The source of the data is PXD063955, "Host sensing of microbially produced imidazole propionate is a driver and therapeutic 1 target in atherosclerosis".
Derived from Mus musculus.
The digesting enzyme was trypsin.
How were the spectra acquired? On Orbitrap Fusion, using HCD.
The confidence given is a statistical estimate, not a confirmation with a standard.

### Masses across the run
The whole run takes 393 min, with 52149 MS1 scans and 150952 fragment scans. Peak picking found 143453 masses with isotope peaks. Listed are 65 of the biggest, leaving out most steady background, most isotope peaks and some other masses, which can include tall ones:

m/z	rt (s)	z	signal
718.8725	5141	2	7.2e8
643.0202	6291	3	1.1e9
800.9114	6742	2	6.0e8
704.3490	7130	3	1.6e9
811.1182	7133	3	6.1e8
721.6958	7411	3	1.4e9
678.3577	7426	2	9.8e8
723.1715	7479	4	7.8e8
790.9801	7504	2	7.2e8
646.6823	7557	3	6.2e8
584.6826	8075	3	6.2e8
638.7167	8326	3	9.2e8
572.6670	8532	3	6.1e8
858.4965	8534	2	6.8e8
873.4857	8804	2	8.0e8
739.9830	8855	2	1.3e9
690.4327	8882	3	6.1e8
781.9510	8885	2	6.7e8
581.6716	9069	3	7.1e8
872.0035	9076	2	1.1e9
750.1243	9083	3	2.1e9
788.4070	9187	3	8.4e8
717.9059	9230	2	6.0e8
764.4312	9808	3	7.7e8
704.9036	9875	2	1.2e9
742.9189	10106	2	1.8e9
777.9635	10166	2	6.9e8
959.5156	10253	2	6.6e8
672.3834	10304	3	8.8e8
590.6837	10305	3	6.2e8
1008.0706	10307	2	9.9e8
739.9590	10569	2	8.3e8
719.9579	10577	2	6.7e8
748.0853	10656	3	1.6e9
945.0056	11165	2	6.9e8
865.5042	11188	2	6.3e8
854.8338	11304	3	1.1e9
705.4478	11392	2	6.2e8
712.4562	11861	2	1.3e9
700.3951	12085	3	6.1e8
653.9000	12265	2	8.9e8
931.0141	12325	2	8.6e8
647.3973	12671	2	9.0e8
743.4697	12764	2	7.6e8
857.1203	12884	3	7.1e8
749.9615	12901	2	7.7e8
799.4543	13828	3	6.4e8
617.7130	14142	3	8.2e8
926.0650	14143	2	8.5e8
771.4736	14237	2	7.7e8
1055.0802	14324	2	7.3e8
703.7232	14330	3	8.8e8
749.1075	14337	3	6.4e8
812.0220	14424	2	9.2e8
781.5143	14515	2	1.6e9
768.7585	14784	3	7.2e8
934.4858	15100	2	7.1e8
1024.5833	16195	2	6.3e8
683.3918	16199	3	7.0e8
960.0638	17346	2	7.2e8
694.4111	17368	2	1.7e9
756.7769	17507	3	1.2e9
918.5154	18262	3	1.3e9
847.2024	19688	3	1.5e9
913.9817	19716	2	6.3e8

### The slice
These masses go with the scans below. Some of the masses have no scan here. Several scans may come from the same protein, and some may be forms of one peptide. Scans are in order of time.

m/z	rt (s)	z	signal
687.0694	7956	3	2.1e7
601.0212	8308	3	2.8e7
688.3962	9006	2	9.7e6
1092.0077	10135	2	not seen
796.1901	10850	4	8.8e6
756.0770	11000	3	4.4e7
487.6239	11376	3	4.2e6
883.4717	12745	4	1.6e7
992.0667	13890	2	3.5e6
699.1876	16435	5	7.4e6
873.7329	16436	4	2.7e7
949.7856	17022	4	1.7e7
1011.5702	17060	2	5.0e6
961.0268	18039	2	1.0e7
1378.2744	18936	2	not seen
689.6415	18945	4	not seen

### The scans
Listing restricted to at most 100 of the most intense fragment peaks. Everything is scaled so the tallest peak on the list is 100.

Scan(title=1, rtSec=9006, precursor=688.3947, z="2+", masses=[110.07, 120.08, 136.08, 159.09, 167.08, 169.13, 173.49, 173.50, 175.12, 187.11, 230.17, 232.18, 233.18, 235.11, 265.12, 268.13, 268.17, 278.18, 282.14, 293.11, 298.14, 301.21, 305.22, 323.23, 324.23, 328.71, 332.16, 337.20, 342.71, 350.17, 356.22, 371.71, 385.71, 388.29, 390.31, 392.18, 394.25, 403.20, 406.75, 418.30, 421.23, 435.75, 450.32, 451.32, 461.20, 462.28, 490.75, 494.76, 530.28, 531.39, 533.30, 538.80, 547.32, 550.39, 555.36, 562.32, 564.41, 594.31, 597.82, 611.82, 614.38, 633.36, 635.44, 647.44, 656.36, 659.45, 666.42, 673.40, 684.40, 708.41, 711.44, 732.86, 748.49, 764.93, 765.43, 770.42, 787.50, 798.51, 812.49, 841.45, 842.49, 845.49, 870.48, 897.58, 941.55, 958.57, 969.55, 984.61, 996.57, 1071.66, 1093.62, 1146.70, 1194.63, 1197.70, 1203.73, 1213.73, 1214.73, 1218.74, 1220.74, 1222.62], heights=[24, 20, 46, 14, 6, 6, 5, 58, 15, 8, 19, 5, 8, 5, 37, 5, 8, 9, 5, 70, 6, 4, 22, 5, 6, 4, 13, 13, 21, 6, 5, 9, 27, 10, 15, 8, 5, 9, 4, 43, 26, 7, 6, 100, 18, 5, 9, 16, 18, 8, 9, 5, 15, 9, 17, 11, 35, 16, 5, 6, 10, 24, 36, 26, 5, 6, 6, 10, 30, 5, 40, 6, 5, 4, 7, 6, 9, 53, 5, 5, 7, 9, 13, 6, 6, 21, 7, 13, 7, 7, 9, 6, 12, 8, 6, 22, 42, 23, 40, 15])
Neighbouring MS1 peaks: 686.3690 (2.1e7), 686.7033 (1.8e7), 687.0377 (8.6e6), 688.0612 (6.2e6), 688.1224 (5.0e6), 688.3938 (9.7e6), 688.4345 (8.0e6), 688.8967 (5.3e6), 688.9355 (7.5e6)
Fragment matches: 136.08: imm. Y | 265.12: a2 | 293.11: b2 | 305.22: intact tag | 332.16: internal SVY-H2O | 350.17: internal SVY | 392.18: b3 | 451.32: y1 | 461.20: b4-H2O | 564.41: y2 | 635.44: y3 | 798.51: y4 | 897.58: y5 | 984.61: y6
Matches:
- YEVSVYALK(+304.21): 0.99

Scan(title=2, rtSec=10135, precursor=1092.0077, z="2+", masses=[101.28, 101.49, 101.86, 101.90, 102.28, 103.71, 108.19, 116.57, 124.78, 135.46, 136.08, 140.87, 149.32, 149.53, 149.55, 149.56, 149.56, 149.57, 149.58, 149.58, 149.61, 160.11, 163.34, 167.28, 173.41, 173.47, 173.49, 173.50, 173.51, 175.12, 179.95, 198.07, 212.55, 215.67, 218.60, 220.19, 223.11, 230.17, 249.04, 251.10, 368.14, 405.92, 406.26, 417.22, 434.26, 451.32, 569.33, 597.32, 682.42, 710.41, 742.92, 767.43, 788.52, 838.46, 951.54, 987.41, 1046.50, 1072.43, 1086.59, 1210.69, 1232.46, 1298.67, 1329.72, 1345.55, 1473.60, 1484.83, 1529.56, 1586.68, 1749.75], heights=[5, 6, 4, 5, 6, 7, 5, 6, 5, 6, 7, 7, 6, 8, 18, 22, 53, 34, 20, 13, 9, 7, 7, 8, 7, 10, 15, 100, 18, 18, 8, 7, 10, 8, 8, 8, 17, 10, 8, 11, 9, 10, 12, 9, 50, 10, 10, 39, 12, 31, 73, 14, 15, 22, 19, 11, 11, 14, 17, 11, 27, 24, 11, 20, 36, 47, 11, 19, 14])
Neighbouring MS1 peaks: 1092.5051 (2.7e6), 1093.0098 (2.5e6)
Fragment matches: 136.08: imm. Y | 175.12: y1 | 406.26: a1 | 417.22: y4 | 434.26: b1 | 569.33: a2 | 597.32: b2 | 682.42: a3 | 710.41: b3 | 767.43: b4 | 838.46: b5 | 951.54: b6 | 1072.43: y9 | 1232.46: y10 | 1345.55: y11 | 1473.60: y13 | 1586.68: y14 | 1749.75: y15
Matches:
- (+304.21)-EYLGAIC(+57.02)SC(+57.02)TC(+57.02)FGGQR: 0.99

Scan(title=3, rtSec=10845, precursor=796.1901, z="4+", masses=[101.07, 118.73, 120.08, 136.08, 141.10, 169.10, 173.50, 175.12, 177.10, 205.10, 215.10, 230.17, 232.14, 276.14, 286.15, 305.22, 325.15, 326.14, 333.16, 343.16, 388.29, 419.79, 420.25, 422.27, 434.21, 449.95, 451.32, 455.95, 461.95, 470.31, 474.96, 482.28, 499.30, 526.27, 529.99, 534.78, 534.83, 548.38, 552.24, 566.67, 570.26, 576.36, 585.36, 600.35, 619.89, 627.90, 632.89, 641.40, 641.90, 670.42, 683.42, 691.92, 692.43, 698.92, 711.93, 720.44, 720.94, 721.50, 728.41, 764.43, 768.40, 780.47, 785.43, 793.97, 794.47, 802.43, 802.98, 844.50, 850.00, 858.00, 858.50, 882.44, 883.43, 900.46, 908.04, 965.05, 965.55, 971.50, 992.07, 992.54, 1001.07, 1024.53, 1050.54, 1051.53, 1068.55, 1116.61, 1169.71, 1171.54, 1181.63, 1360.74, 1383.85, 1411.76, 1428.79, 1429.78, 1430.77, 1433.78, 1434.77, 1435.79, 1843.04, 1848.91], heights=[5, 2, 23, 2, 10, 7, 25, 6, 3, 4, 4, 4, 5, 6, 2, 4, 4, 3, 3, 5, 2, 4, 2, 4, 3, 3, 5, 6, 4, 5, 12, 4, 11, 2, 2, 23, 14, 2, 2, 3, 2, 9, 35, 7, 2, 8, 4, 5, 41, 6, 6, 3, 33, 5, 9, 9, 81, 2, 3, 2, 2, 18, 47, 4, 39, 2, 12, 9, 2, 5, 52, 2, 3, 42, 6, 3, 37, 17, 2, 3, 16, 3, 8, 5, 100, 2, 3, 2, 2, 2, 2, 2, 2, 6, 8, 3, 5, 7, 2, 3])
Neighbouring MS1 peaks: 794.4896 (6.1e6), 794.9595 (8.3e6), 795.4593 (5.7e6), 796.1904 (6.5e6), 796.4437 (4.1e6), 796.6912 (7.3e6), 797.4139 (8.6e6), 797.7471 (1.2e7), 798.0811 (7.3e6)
Fragment matches: 101.07: imm. Q | 120.08: imm. F | 141.10: internal PA-CO | 169.10: internal PA | 175.12: y1 | 177.10: internal GF-CO | 205.10: internal GF | 215.10: internal VD | 276.14: internal FQ | 286.15: y2-NH3 | 305.22: intact tag | 333.16: internal GFQ | 343.16: internal QVD | 419.79: b2^2 | 434.21: internal TGFQ | 470.31: b3^2 | 482.28: y4-NH3 | 499.30: y4 | 534.78: y10^2 | 534.83: b4^2 | 570.26: internal PAN(+0.98)GQT | 576.36: b5-H2O^2 | 585.36: b5^2 | 600.35: y5 | 632.89: b6-H2O^2 | 641.90: b6^2 | 683.42: b7-H2O^2 | 692.43: b7^2 | 711.93: b8-H2O^2 | 720.94: b8^2 | 728.41: y6 | 768.40: y7-NH3 | 785.43: y7 | 794.47: b9^2 | 858.50: b10^2 | 882.44: y8-H2O | 883.43: y8-NH3 | 900.46: y8 | 908.04: b11^2 | 965.55: b12^2 | 971.50: y9 | 992.07: b13-H2O^2 | 1001.07: b13^2 | 1050.54: y10-H2O | 1051.53: y10-NH3 | 1068.55: y10 | 1169.71: b5 | 1181.63: y11 | 1383.85: b7
Matches:
- (+304.21)-TK(+304.21)TETITGFQVDAIPAN(+0.98)GQTPVQR: 0.99

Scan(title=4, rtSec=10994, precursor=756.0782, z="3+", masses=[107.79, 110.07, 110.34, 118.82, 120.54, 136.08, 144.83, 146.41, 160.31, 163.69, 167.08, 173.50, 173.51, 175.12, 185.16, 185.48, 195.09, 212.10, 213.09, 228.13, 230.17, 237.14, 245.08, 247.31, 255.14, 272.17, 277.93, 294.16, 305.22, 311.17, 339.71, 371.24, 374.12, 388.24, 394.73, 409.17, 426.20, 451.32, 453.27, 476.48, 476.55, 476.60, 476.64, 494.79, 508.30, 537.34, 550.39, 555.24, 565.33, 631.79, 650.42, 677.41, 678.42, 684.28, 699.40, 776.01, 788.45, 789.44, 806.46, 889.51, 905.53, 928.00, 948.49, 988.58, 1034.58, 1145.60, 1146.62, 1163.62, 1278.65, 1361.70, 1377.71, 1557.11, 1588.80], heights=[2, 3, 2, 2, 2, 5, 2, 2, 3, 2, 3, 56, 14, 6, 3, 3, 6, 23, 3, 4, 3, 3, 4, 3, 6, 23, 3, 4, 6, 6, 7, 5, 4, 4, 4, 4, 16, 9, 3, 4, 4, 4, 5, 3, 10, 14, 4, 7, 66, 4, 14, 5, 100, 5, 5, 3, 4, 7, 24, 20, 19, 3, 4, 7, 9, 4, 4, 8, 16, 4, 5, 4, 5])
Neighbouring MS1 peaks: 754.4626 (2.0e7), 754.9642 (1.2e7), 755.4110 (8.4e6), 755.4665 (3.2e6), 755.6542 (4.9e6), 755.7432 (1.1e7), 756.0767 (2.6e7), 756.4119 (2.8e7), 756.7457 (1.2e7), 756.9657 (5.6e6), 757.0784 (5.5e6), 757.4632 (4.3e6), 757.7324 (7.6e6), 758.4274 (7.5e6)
Fragment matches: 110.07: imm. H | 136.08: imm. Y | 175.12: y1 | 195.09: internal GH | 212.10: internal PN | 228.13: internal VQ | 237.14: internal HV | 245.08: internal DE | 255.14: y2-NH3 | 272.17: y2 | 294.16: internal GHV | 305.22: intact tag | 311.17: internal PNV | 339.71: y6^2 | 371.24: y3 | 374.12: internal DEE | 426.20: internal PNVD | 453.27: y8^2 | 508.30: y4 | 537.34: a2 | 555.24: internal PNVDE | 565.33: b2 | 650.42: a3 | 678.42: b3 | 684.28: internal PNVDEE | 789.44: y7-NH3 | 806.46: y7 | 889.51: b5 | 905.53: y8 | 948.49: b14^2 | 988.58: b6 | 1034.58: y9 | 1145.60: y10-H2O | 1163.62: y10 | 1278.65: y11 | 1361.70: b9 | 1377.71: y12
Matches:
- (+304.21)-PYLPNVDEEVQIGHVPR: 0.99

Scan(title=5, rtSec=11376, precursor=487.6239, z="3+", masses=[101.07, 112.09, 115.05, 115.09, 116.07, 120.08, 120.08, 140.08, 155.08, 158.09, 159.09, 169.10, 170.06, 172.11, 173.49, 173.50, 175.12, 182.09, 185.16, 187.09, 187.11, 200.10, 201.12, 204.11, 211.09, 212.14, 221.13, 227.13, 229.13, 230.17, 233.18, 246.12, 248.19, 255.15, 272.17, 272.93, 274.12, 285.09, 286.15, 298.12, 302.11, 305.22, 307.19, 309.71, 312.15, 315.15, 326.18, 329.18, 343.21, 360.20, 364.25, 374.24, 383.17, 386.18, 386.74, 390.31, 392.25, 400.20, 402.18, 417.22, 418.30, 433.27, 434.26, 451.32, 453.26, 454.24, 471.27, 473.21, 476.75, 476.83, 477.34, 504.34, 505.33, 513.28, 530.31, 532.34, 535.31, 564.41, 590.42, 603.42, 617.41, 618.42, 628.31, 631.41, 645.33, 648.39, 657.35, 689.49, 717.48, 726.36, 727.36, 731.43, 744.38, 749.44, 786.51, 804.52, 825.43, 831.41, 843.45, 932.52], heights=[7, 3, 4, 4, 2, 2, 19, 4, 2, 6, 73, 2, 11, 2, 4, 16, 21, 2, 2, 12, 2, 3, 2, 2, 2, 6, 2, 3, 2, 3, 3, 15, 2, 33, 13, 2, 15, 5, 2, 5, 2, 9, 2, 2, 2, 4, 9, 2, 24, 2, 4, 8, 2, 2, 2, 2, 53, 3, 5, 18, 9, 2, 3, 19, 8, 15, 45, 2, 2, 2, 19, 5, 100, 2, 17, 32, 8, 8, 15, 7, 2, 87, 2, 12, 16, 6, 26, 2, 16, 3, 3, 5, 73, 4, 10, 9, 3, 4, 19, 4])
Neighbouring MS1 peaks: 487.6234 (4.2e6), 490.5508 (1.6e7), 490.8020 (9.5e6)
Fragment matches: 101.07: imm. Q | 112.09: imm. R-NH3 | 158.09: y1-NH3 | 159.09: imm. W | 169.10: internal AP | 172.11: y3^2 | 175.12: y1 | 187.11: internal VS | 200.10: internal QA | 246.12: internal SW-CO | 255.15: y2-NH3 | 272.17: y2 | 274.12: internal SW | 305.22: intact tag | 315.15: internal WQ | 326.18: y3-NH3 | 329.18: y5^2 | 343.21: y3 | 364.25: a1 | 386.18: internal WQA | 392.25: b1 | 402.18: internal SWQ | 453.26: y4-H2O | 454.24: y4-NH3 | 471.27: y4 | 473.21: internal SWQA | 477.34: a2 | 505.33: b2 | 535.31: y9^2 | 590.42: a3 | 618.42: b3 | 657.35: y5 | 689.49: a4 | 717.48: b4 | 726.36: y6-H2O | 727.36: y6-NH3 | 744.38: y6 | 786.51: b5-H2O | 804.52: b5 | 825.43: y7-H2O | 843.45: y7
Matches:
- (+304.21)-SLLVSWQAPR: 0.99

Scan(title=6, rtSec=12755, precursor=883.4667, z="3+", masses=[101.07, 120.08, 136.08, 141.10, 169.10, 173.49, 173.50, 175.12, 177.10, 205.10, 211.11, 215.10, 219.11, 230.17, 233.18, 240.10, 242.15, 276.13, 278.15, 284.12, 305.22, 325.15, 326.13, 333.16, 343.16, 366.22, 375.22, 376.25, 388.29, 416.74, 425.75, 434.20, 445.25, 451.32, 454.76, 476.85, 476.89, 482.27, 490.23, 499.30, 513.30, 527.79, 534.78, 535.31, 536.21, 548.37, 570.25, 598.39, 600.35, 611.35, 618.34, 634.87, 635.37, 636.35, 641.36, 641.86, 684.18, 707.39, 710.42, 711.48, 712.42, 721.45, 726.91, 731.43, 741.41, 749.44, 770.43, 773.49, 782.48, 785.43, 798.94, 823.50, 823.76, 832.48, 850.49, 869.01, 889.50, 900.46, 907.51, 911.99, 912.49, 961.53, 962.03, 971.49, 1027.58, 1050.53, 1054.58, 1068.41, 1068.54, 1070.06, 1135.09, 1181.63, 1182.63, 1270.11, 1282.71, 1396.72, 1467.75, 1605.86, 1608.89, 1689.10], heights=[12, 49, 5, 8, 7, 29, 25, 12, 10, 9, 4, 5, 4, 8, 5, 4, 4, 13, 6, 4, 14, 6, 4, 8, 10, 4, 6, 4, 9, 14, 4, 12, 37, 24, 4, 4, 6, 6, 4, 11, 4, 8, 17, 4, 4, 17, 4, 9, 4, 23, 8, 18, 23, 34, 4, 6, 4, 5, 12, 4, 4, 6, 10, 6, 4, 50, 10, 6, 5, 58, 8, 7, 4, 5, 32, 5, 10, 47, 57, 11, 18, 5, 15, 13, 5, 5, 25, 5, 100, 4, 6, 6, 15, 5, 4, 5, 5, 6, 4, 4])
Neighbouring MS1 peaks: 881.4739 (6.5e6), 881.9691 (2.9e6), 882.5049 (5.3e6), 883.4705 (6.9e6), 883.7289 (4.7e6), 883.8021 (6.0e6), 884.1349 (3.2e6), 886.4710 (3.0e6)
Compared with scan 3, this peptide measures about 533.35 Da lighter. Shared peaks include that scan's y4, y5, y7, y8, y9, y10, y10^2 and y11. Moved by the same mass: that scan's b5 to 636.35 (b3 here), b7 to 850.49 (b5 here).
Fragment matches: 101.07: imm. Q | 120.08: imm. F | 141.10: internal PA-CO | 169.10: internal PA | 175.12: y1 | 177.10: internal GF-CO | 205.10: internal GF | 215.10: internal VD | 276.13: internal FQ | 284.12: internal PAN(+0.98) | 305.22: intact tag | 333.16: internal GFQ | 343.16: internal QVD | 434.20: internal TGFQ | 482.27: y4-NH3 | 490.23: internal FQVD | 499.30: y4 | 534.78: y10^2 | 570.25: internal PAN(+0.98)GQT | 600.35: y5 | 618.34: b3-H2O | 636.35: b3 | 721.45: a4 | 731.43: b4-H2O | 749.44: b4 | 785.43: y7 | 832.48: b5-H2O | 850.49: b5 | 889.50: b6-H2O | 900.46: y8 | 907.51: b6 | 971.49: y9 | 1050.53: y10-H2O | 1054.58: b7 | 1068.54: y10 | 1181.63: y11 | 1182.63: b8 | 1396.72: b10 | 1467.75: b11
Matches:
- (+304.21)-TETITGFQVDAIPAN(+0.98)GQTPVQR: 0.99

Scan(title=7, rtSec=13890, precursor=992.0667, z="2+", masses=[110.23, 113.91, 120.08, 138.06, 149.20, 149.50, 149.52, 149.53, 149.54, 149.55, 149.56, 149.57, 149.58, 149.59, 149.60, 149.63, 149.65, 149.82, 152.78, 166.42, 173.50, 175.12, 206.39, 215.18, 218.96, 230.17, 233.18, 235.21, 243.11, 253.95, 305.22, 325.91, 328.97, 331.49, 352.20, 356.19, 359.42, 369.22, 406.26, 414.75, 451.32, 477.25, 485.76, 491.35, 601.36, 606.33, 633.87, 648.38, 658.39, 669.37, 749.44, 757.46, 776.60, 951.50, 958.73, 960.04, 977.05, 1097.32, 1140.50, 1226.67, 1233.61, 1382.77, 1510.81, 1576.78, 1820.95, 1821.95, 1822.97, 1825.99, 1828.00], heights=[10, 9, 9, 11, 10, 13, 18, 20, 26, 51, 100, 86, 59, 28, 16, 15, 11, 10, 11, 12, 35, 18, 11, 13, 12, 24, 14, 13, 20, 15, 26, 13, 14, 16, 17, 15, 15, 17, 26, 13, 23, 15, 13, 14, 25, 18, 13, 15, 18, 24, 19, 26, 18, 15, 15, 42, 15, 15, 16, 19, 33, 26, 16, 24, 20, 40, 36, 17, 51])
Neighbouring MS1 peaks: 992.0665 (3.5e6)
Fragment matches: 175.12: y1 | 305.22: intact tag | 352.20: y3-NH3 | 369.22: y3 | 601.36: b3 | 658.39: b4 | 669.37: y6 | 757.46: b5 | 1226.67: y11 | 1382.77: y13 | 1510.81: y14
Matches:
- (+304.21)-PAQGVITTLENVSPPR: 0.85

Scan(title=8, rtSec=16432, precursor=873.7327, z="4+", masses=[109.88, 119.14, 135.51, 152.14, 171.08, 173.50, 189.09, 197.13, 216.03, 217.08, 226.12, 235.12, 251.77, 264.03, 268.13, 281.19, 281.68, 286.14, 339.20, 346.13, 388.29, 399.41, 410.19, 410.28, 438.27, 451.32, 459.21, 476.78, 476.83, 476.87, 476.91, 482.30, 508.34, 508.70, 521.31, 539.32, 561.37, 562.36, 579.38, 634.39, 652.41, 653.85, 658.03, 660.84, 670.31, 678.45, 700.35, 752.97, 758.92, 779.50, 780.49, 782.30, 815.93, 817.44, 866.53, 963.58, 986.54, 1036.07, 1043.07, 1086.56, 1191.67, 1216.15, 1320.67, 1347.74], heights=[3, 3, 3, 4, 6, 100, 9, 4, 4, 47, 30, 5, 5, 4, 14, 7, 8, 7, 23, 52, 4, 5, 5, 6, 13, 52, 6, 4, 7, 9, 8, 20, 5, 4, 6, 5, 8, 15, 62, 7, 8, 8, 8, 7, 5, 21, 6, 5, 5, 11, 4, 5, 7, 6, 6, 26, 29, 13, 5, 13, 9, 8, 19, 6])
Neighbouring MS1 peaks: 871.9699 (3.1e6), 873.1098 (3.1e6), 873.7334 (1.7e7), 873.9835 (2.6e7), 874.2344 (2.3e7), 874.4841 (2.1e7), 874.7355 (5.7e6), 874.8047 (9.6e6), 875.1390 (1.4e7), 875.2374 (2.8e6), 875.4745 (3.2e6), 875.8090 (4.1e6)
Fragment matches: 189.09: a2 | 197.13: internal VP | 217.08: b2 | 226.12: internal PQ | 235.12: internal PH | 268.13: internal PST-H2O | 281.68: y2-NH3^2 | 286.14: internal PST | 339.20: internal LPQ | 346.13: b3 | 438.27: internal PQLV | 451.32: y1 | 459.21: b4 | 482.30: y6^2 | 539.32: internal PQLVT | 561.37: y2-H2O | 562.36: y2-NH3 | 579.38: y2 | 652.41: internal PQLVTL | 678.45: y3 | 779.50: y4 | 866.53: y5 | 963.58: y6 | 1191.67: y19^2
Matches:
- TDELPQLVTLPHPNLHGPEILDVPSTVQK(+304.21): 0.90

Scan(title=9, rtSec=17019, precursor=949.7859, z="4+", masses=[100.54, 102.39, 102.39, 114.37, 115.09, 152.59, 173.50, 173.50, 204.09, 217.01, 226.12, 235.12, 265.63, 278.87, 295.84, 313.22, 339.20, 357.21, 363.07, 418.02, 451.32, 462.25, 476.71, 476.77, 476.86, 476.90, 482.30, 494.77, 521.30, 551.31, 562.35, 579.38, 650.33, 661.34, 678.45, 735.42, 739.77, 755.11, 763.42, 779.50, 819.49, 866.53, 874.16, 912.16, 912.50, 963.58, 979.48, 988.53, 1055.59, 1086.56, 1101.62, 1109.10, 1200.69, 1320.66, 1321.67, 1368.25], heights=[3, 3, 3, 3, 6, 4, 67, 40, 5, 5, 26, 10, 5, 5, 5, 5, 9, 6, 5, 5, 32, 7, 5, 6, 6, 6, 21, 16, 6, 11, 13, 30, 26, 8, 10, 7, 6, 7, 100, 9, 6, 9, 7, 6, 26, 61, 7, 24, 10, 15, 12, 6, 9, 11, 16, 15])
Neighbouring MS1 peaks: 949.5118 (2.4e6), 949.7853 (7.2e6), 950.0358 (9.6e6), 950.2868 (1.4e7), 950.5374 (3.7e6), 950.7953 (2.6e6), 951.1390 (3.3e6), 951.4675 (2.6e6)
Against scan 8, the neutral mass is about 304.21 Da heavier. Recurring here: that scan's y1, y2, y3, y4, y5, y6 and y6^2. Moved by the same mass: that scan's b3 to 650.33, b4 to 763.42.
Fragment matches: 226.12: internal PQ | 235.12: internal PH | 339.20: internal LPQ | 451.32: y1 | 462.25: internal HPNL | 482.30: y6^2 | 562.35: y2-NH3 | 579.38: y2 | 650.33: b3 | 678.45: y3 | 735.42: a4 | 763.42: b4 | 779.50: y4 | 866.53: y5 | 912.16: b22^3 | 963.58: y6 | 988.53: b6 | 1055.59: b16^2 | 1101.62: b7 | 1200.69: b8
Matches:
- (+304.21)-TDELPQLVTLPHPNLHGPEILDVPSTVQK(+304.21): 0.99

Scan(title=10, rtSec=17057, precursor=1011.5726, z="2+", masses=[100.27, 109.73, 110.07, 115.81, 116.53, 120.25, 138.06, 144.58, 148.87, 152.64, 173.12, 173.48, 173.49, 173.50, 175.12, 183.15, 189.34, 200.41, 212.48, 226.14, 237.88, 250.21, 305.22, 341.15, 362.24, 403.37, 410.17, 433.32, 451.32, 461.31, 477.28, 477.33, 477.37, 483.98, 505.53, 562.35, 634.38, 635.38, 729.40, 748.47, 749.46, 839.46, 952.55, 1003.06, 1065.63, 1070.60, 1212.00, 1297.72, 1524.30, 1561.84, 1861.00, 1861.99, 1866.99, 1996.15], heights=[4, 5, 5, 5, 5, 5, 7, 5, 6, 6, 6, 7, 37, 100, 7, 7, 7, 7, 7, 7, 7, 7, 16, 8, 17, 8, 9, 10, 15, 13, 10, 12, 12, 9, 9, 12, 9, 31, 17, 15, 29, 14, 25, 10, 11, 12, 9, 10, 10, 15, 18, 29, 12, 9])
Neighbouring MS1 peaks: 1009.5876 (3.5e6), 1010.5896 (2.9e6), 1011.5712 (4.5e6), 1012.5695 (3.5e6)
Fragment matches: 175.12: y1 | 305.22: intact tag | 362.24: b1 | 433.32: a2 | 461.31: b2 | 562.35: b3 | 729.40: y6 | 839.46: b5 | 952.55: b6 | 1003.06: parent-NH3^2 | 1065.63: b7 | 1070.60: y9 | 1297.72: y11 | 1561.84: y13
Matches:
- (+304.21)-GVTYNIIVEALQNQR: 0.99

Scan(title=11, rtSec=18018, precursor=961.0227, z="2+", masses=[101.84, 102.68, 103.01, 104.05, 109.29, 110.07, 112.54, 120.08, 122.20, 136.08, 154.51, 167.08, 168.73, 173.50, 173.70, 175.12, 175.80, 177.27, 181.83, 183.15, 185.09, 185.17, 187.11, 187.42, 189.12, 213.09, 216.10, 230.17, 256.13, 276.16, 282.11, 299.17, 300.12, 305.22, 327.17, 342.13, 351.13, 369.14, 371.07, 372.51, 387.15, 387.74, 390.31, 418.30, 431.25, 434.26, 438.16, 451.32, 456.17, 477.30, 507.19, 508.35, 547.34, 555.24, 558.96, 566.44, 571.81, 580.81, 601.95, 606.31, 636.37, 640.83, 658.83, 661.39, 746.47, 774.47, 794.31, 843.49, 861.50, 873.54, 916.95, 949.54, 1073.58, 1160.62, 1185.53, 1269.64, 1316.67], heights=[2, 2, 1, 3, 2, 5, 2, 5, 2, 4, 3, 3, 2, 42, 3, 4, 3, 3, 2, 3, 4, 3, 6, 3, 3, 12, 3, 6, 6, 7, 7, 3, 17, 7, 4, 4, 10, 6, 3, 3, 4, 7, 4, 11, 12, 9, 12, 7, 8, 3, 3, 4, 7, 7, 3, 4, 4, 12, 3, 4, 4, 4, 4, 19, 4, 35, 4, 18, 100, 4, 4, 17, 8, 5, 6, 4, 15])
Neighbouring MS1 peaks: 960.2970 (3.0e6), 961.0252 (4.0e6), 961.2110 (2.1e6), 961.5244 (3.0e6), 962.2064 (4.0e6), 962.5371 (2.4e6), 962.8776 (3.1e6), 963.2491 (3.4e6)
Fragment matches: 189.12: y2 | 276.16: y3 | 282.11: internal SPD-H2O | 300.12: internal SPD | 305.22: intact tag | 387.15: internal SPDS | 434.26: b1 | 547.34: b2 | 661.39: b3 | 746.47: a4 | 774.47: b4 | 843.49: b5-H2O | 861.50: b5 | 1073.58: b7 | 1160.62: b8 | 1316.67: b10-H2O
Matches:
- (+304.21)-EINLSPDSSSVIVSGL: 0.99

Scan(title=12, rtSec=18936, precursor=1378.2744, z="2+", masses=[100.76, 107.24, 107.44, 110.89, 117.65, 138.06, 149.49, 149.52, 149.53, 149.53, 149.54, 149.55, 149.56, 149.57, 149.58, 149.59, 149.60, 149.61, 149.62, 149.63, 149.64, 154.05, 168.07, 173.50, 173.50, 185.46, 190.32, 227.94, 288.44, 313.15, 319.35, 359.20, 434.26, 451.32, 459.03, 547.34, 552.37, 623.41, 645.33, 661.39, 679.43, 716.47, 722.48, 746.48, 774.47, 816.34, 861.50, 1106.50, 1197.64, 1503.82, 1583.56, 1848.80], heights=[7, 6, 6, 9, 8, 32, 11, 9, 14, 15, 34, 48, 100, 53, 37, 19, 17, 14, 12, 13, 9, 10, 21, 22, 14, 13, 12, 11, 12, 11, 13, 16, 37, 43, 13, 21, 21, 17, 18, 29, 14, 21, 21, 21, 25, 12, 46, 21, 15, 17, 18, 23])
Against scan 11, this peptide measures about 834.50 Da heavier. The peaks in common include that scan's b1, b2, b3, b4 and b5.
Fragment matches: 434.26: b1 | 451.32: y1 | 547.34: b2 | 552.37: y2 | 623.41: y3 | 661.39: b3 | 722.48: y4 | 746.48: a4 | 774.47: b4 | 861.50: b5
Matches:
- (+304.21)-EINLSPDSSSVIVSGLMVATK(+304.21): 0.90

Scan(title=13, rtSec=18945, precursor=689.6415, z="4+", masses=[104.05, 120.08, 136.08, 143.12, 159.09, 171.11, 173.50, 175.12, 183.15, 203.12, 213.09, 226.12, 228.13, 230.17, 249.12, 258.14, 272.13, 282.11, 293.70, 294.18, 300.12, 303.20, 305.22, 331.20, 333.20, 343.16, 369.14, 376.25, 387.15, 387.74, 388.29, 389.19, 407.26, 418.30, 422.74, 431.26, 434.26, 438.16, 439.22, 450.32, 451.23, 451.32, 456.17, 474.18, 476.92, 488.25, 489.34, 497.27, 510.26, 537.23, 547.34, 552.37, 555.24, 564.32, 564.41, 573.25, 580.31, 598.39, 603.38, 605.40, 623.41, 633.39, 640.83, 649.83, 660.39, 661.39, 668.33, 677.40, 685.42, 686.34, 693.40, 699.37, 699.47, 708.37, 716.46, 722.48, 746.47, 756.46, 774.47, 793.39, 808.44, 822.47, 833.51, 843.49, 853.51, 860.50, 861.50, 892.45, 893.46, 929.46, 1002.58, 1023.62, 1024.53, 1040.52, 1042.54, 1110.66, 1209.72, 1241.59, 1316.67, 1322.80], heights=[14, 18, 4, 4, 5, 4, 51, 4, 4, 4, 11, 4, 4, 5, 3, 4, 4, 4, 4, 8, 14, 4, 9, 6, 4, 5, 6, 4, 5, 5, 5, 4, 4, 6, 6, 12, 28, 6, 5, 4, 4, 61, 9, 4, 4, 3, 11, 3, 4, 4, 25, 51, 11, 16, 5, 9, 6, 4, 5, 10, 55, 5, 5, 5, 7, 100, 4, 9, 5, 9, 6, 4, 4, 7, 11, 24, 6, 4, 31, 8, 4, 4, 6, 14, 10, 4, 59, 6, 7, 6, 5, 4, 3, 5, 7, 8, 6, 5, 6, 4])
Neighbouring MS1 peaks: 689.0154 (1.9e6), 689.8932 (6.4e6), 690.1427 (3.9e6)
Same neutral mass as scan 12, at another charge and at about the same time. The peaks in common include scan 12's b2, b3, b4, b5, y1, y2, y3 and y4.
Fragment matches: 104.05: imm. M | 143.12: internal GL-CO | 171.11: internal GL | 213.09: internal PD | 228.13: internal IN | 258.14: internal SGL | 282.11: internal SPD-H2O | 300.12: internal SPD | 303.20: y3-H2O^2 | 305.22: intact tag | 387.15: internal SPDS | 389.19: internal SGLM | 434.26: b1 | 451.32: y1 | 474.18: internal PDSSS | 547.34: b2 | 552.37: y2 | 573.25: internal PDSSSV | 605.40: y3-H2O | 623.41: y3 | 633.39: a3 | 661.39: b3 | 722.48: y4 | 746.47: a4 | 756.46: b4-H2O | 774.47: b4 | 833.51: a5 | 843.49: b5-H2O | 853.51: y5 | 861.50: b5 | 1023.62: y7 | 1110.66: y8 | 1209.72: y9 | 1316.67: b10-H2O | 1322.80: y10
Matches:
- (+304.21)-EINLSPDSSSVIVSGLMVATK(+304.21): 0.99

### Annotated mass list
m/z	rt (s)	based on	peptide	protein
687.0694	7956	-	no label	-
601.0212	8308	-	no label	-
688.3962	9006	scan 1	YEVSVYALK(+304.21)	Fn1
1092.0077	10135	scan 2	(+304.21)-EYLGAIC(+57.02)SC(+57.02)TC(+57.02)FGGQR	Fn1
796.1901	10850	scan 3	(+304.21)-TK(+304.21)TETITGFQVDAIPAN(+0.98)GQTPVQR	Fn1
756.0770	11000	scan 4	(+304.21)-PYLPNVDEEVQIGHVPR	Fn1
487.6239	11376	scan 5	(+304.21)-SLLVSWQAPR	Fn1
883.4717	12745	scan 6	(+304.21)-TETITGFQVDAIPAN(+0.98)GQTPVQR	Fn1
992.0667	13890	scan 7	(+304.21)-PAQGVITTLENVSPPR	Fn1
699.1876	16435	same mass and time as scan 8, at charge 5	TDELPQLVTLPHPNLHGPEILDVPSTVQK(+304.21)	Fn1
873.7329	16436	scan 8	TDELPQLVTLPHPNLHGPEILDVPSTVQK(+304.21)	Fn1
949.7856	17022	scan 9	(+304.21)-TDELPQLVTLPHPNLHGPEILDVPSTVQK(+304.21)	Fn1
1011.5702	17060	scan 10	(+304.21)-GVTYNIIVEALQNQR	Fn1
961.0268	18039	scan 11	(+304.21)-EINLSPDSSSVIVSGL	Fn1
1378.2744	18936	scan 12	(+304.21)-EINLSPDSSSVIVSGLMVATK(+304.21)	Fn1
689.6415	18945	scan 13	(+304.21)-EINLSPDSSSVIVSGLMVATK(+304.21)	Fn1

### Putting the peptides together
- Scans 1, 2, 3, 4, 5, 6, 7, 8, 9, 10, 11, 12 and 13: 11 peptides of Fibronectin (Fn1, P11276). These scans cover residues 1857-1886, 1893-1908, 1926-1949, 2008-2017, 2081-2109, 2165-2181, 2255-2269 and 2401-2416 of its 2477 residues.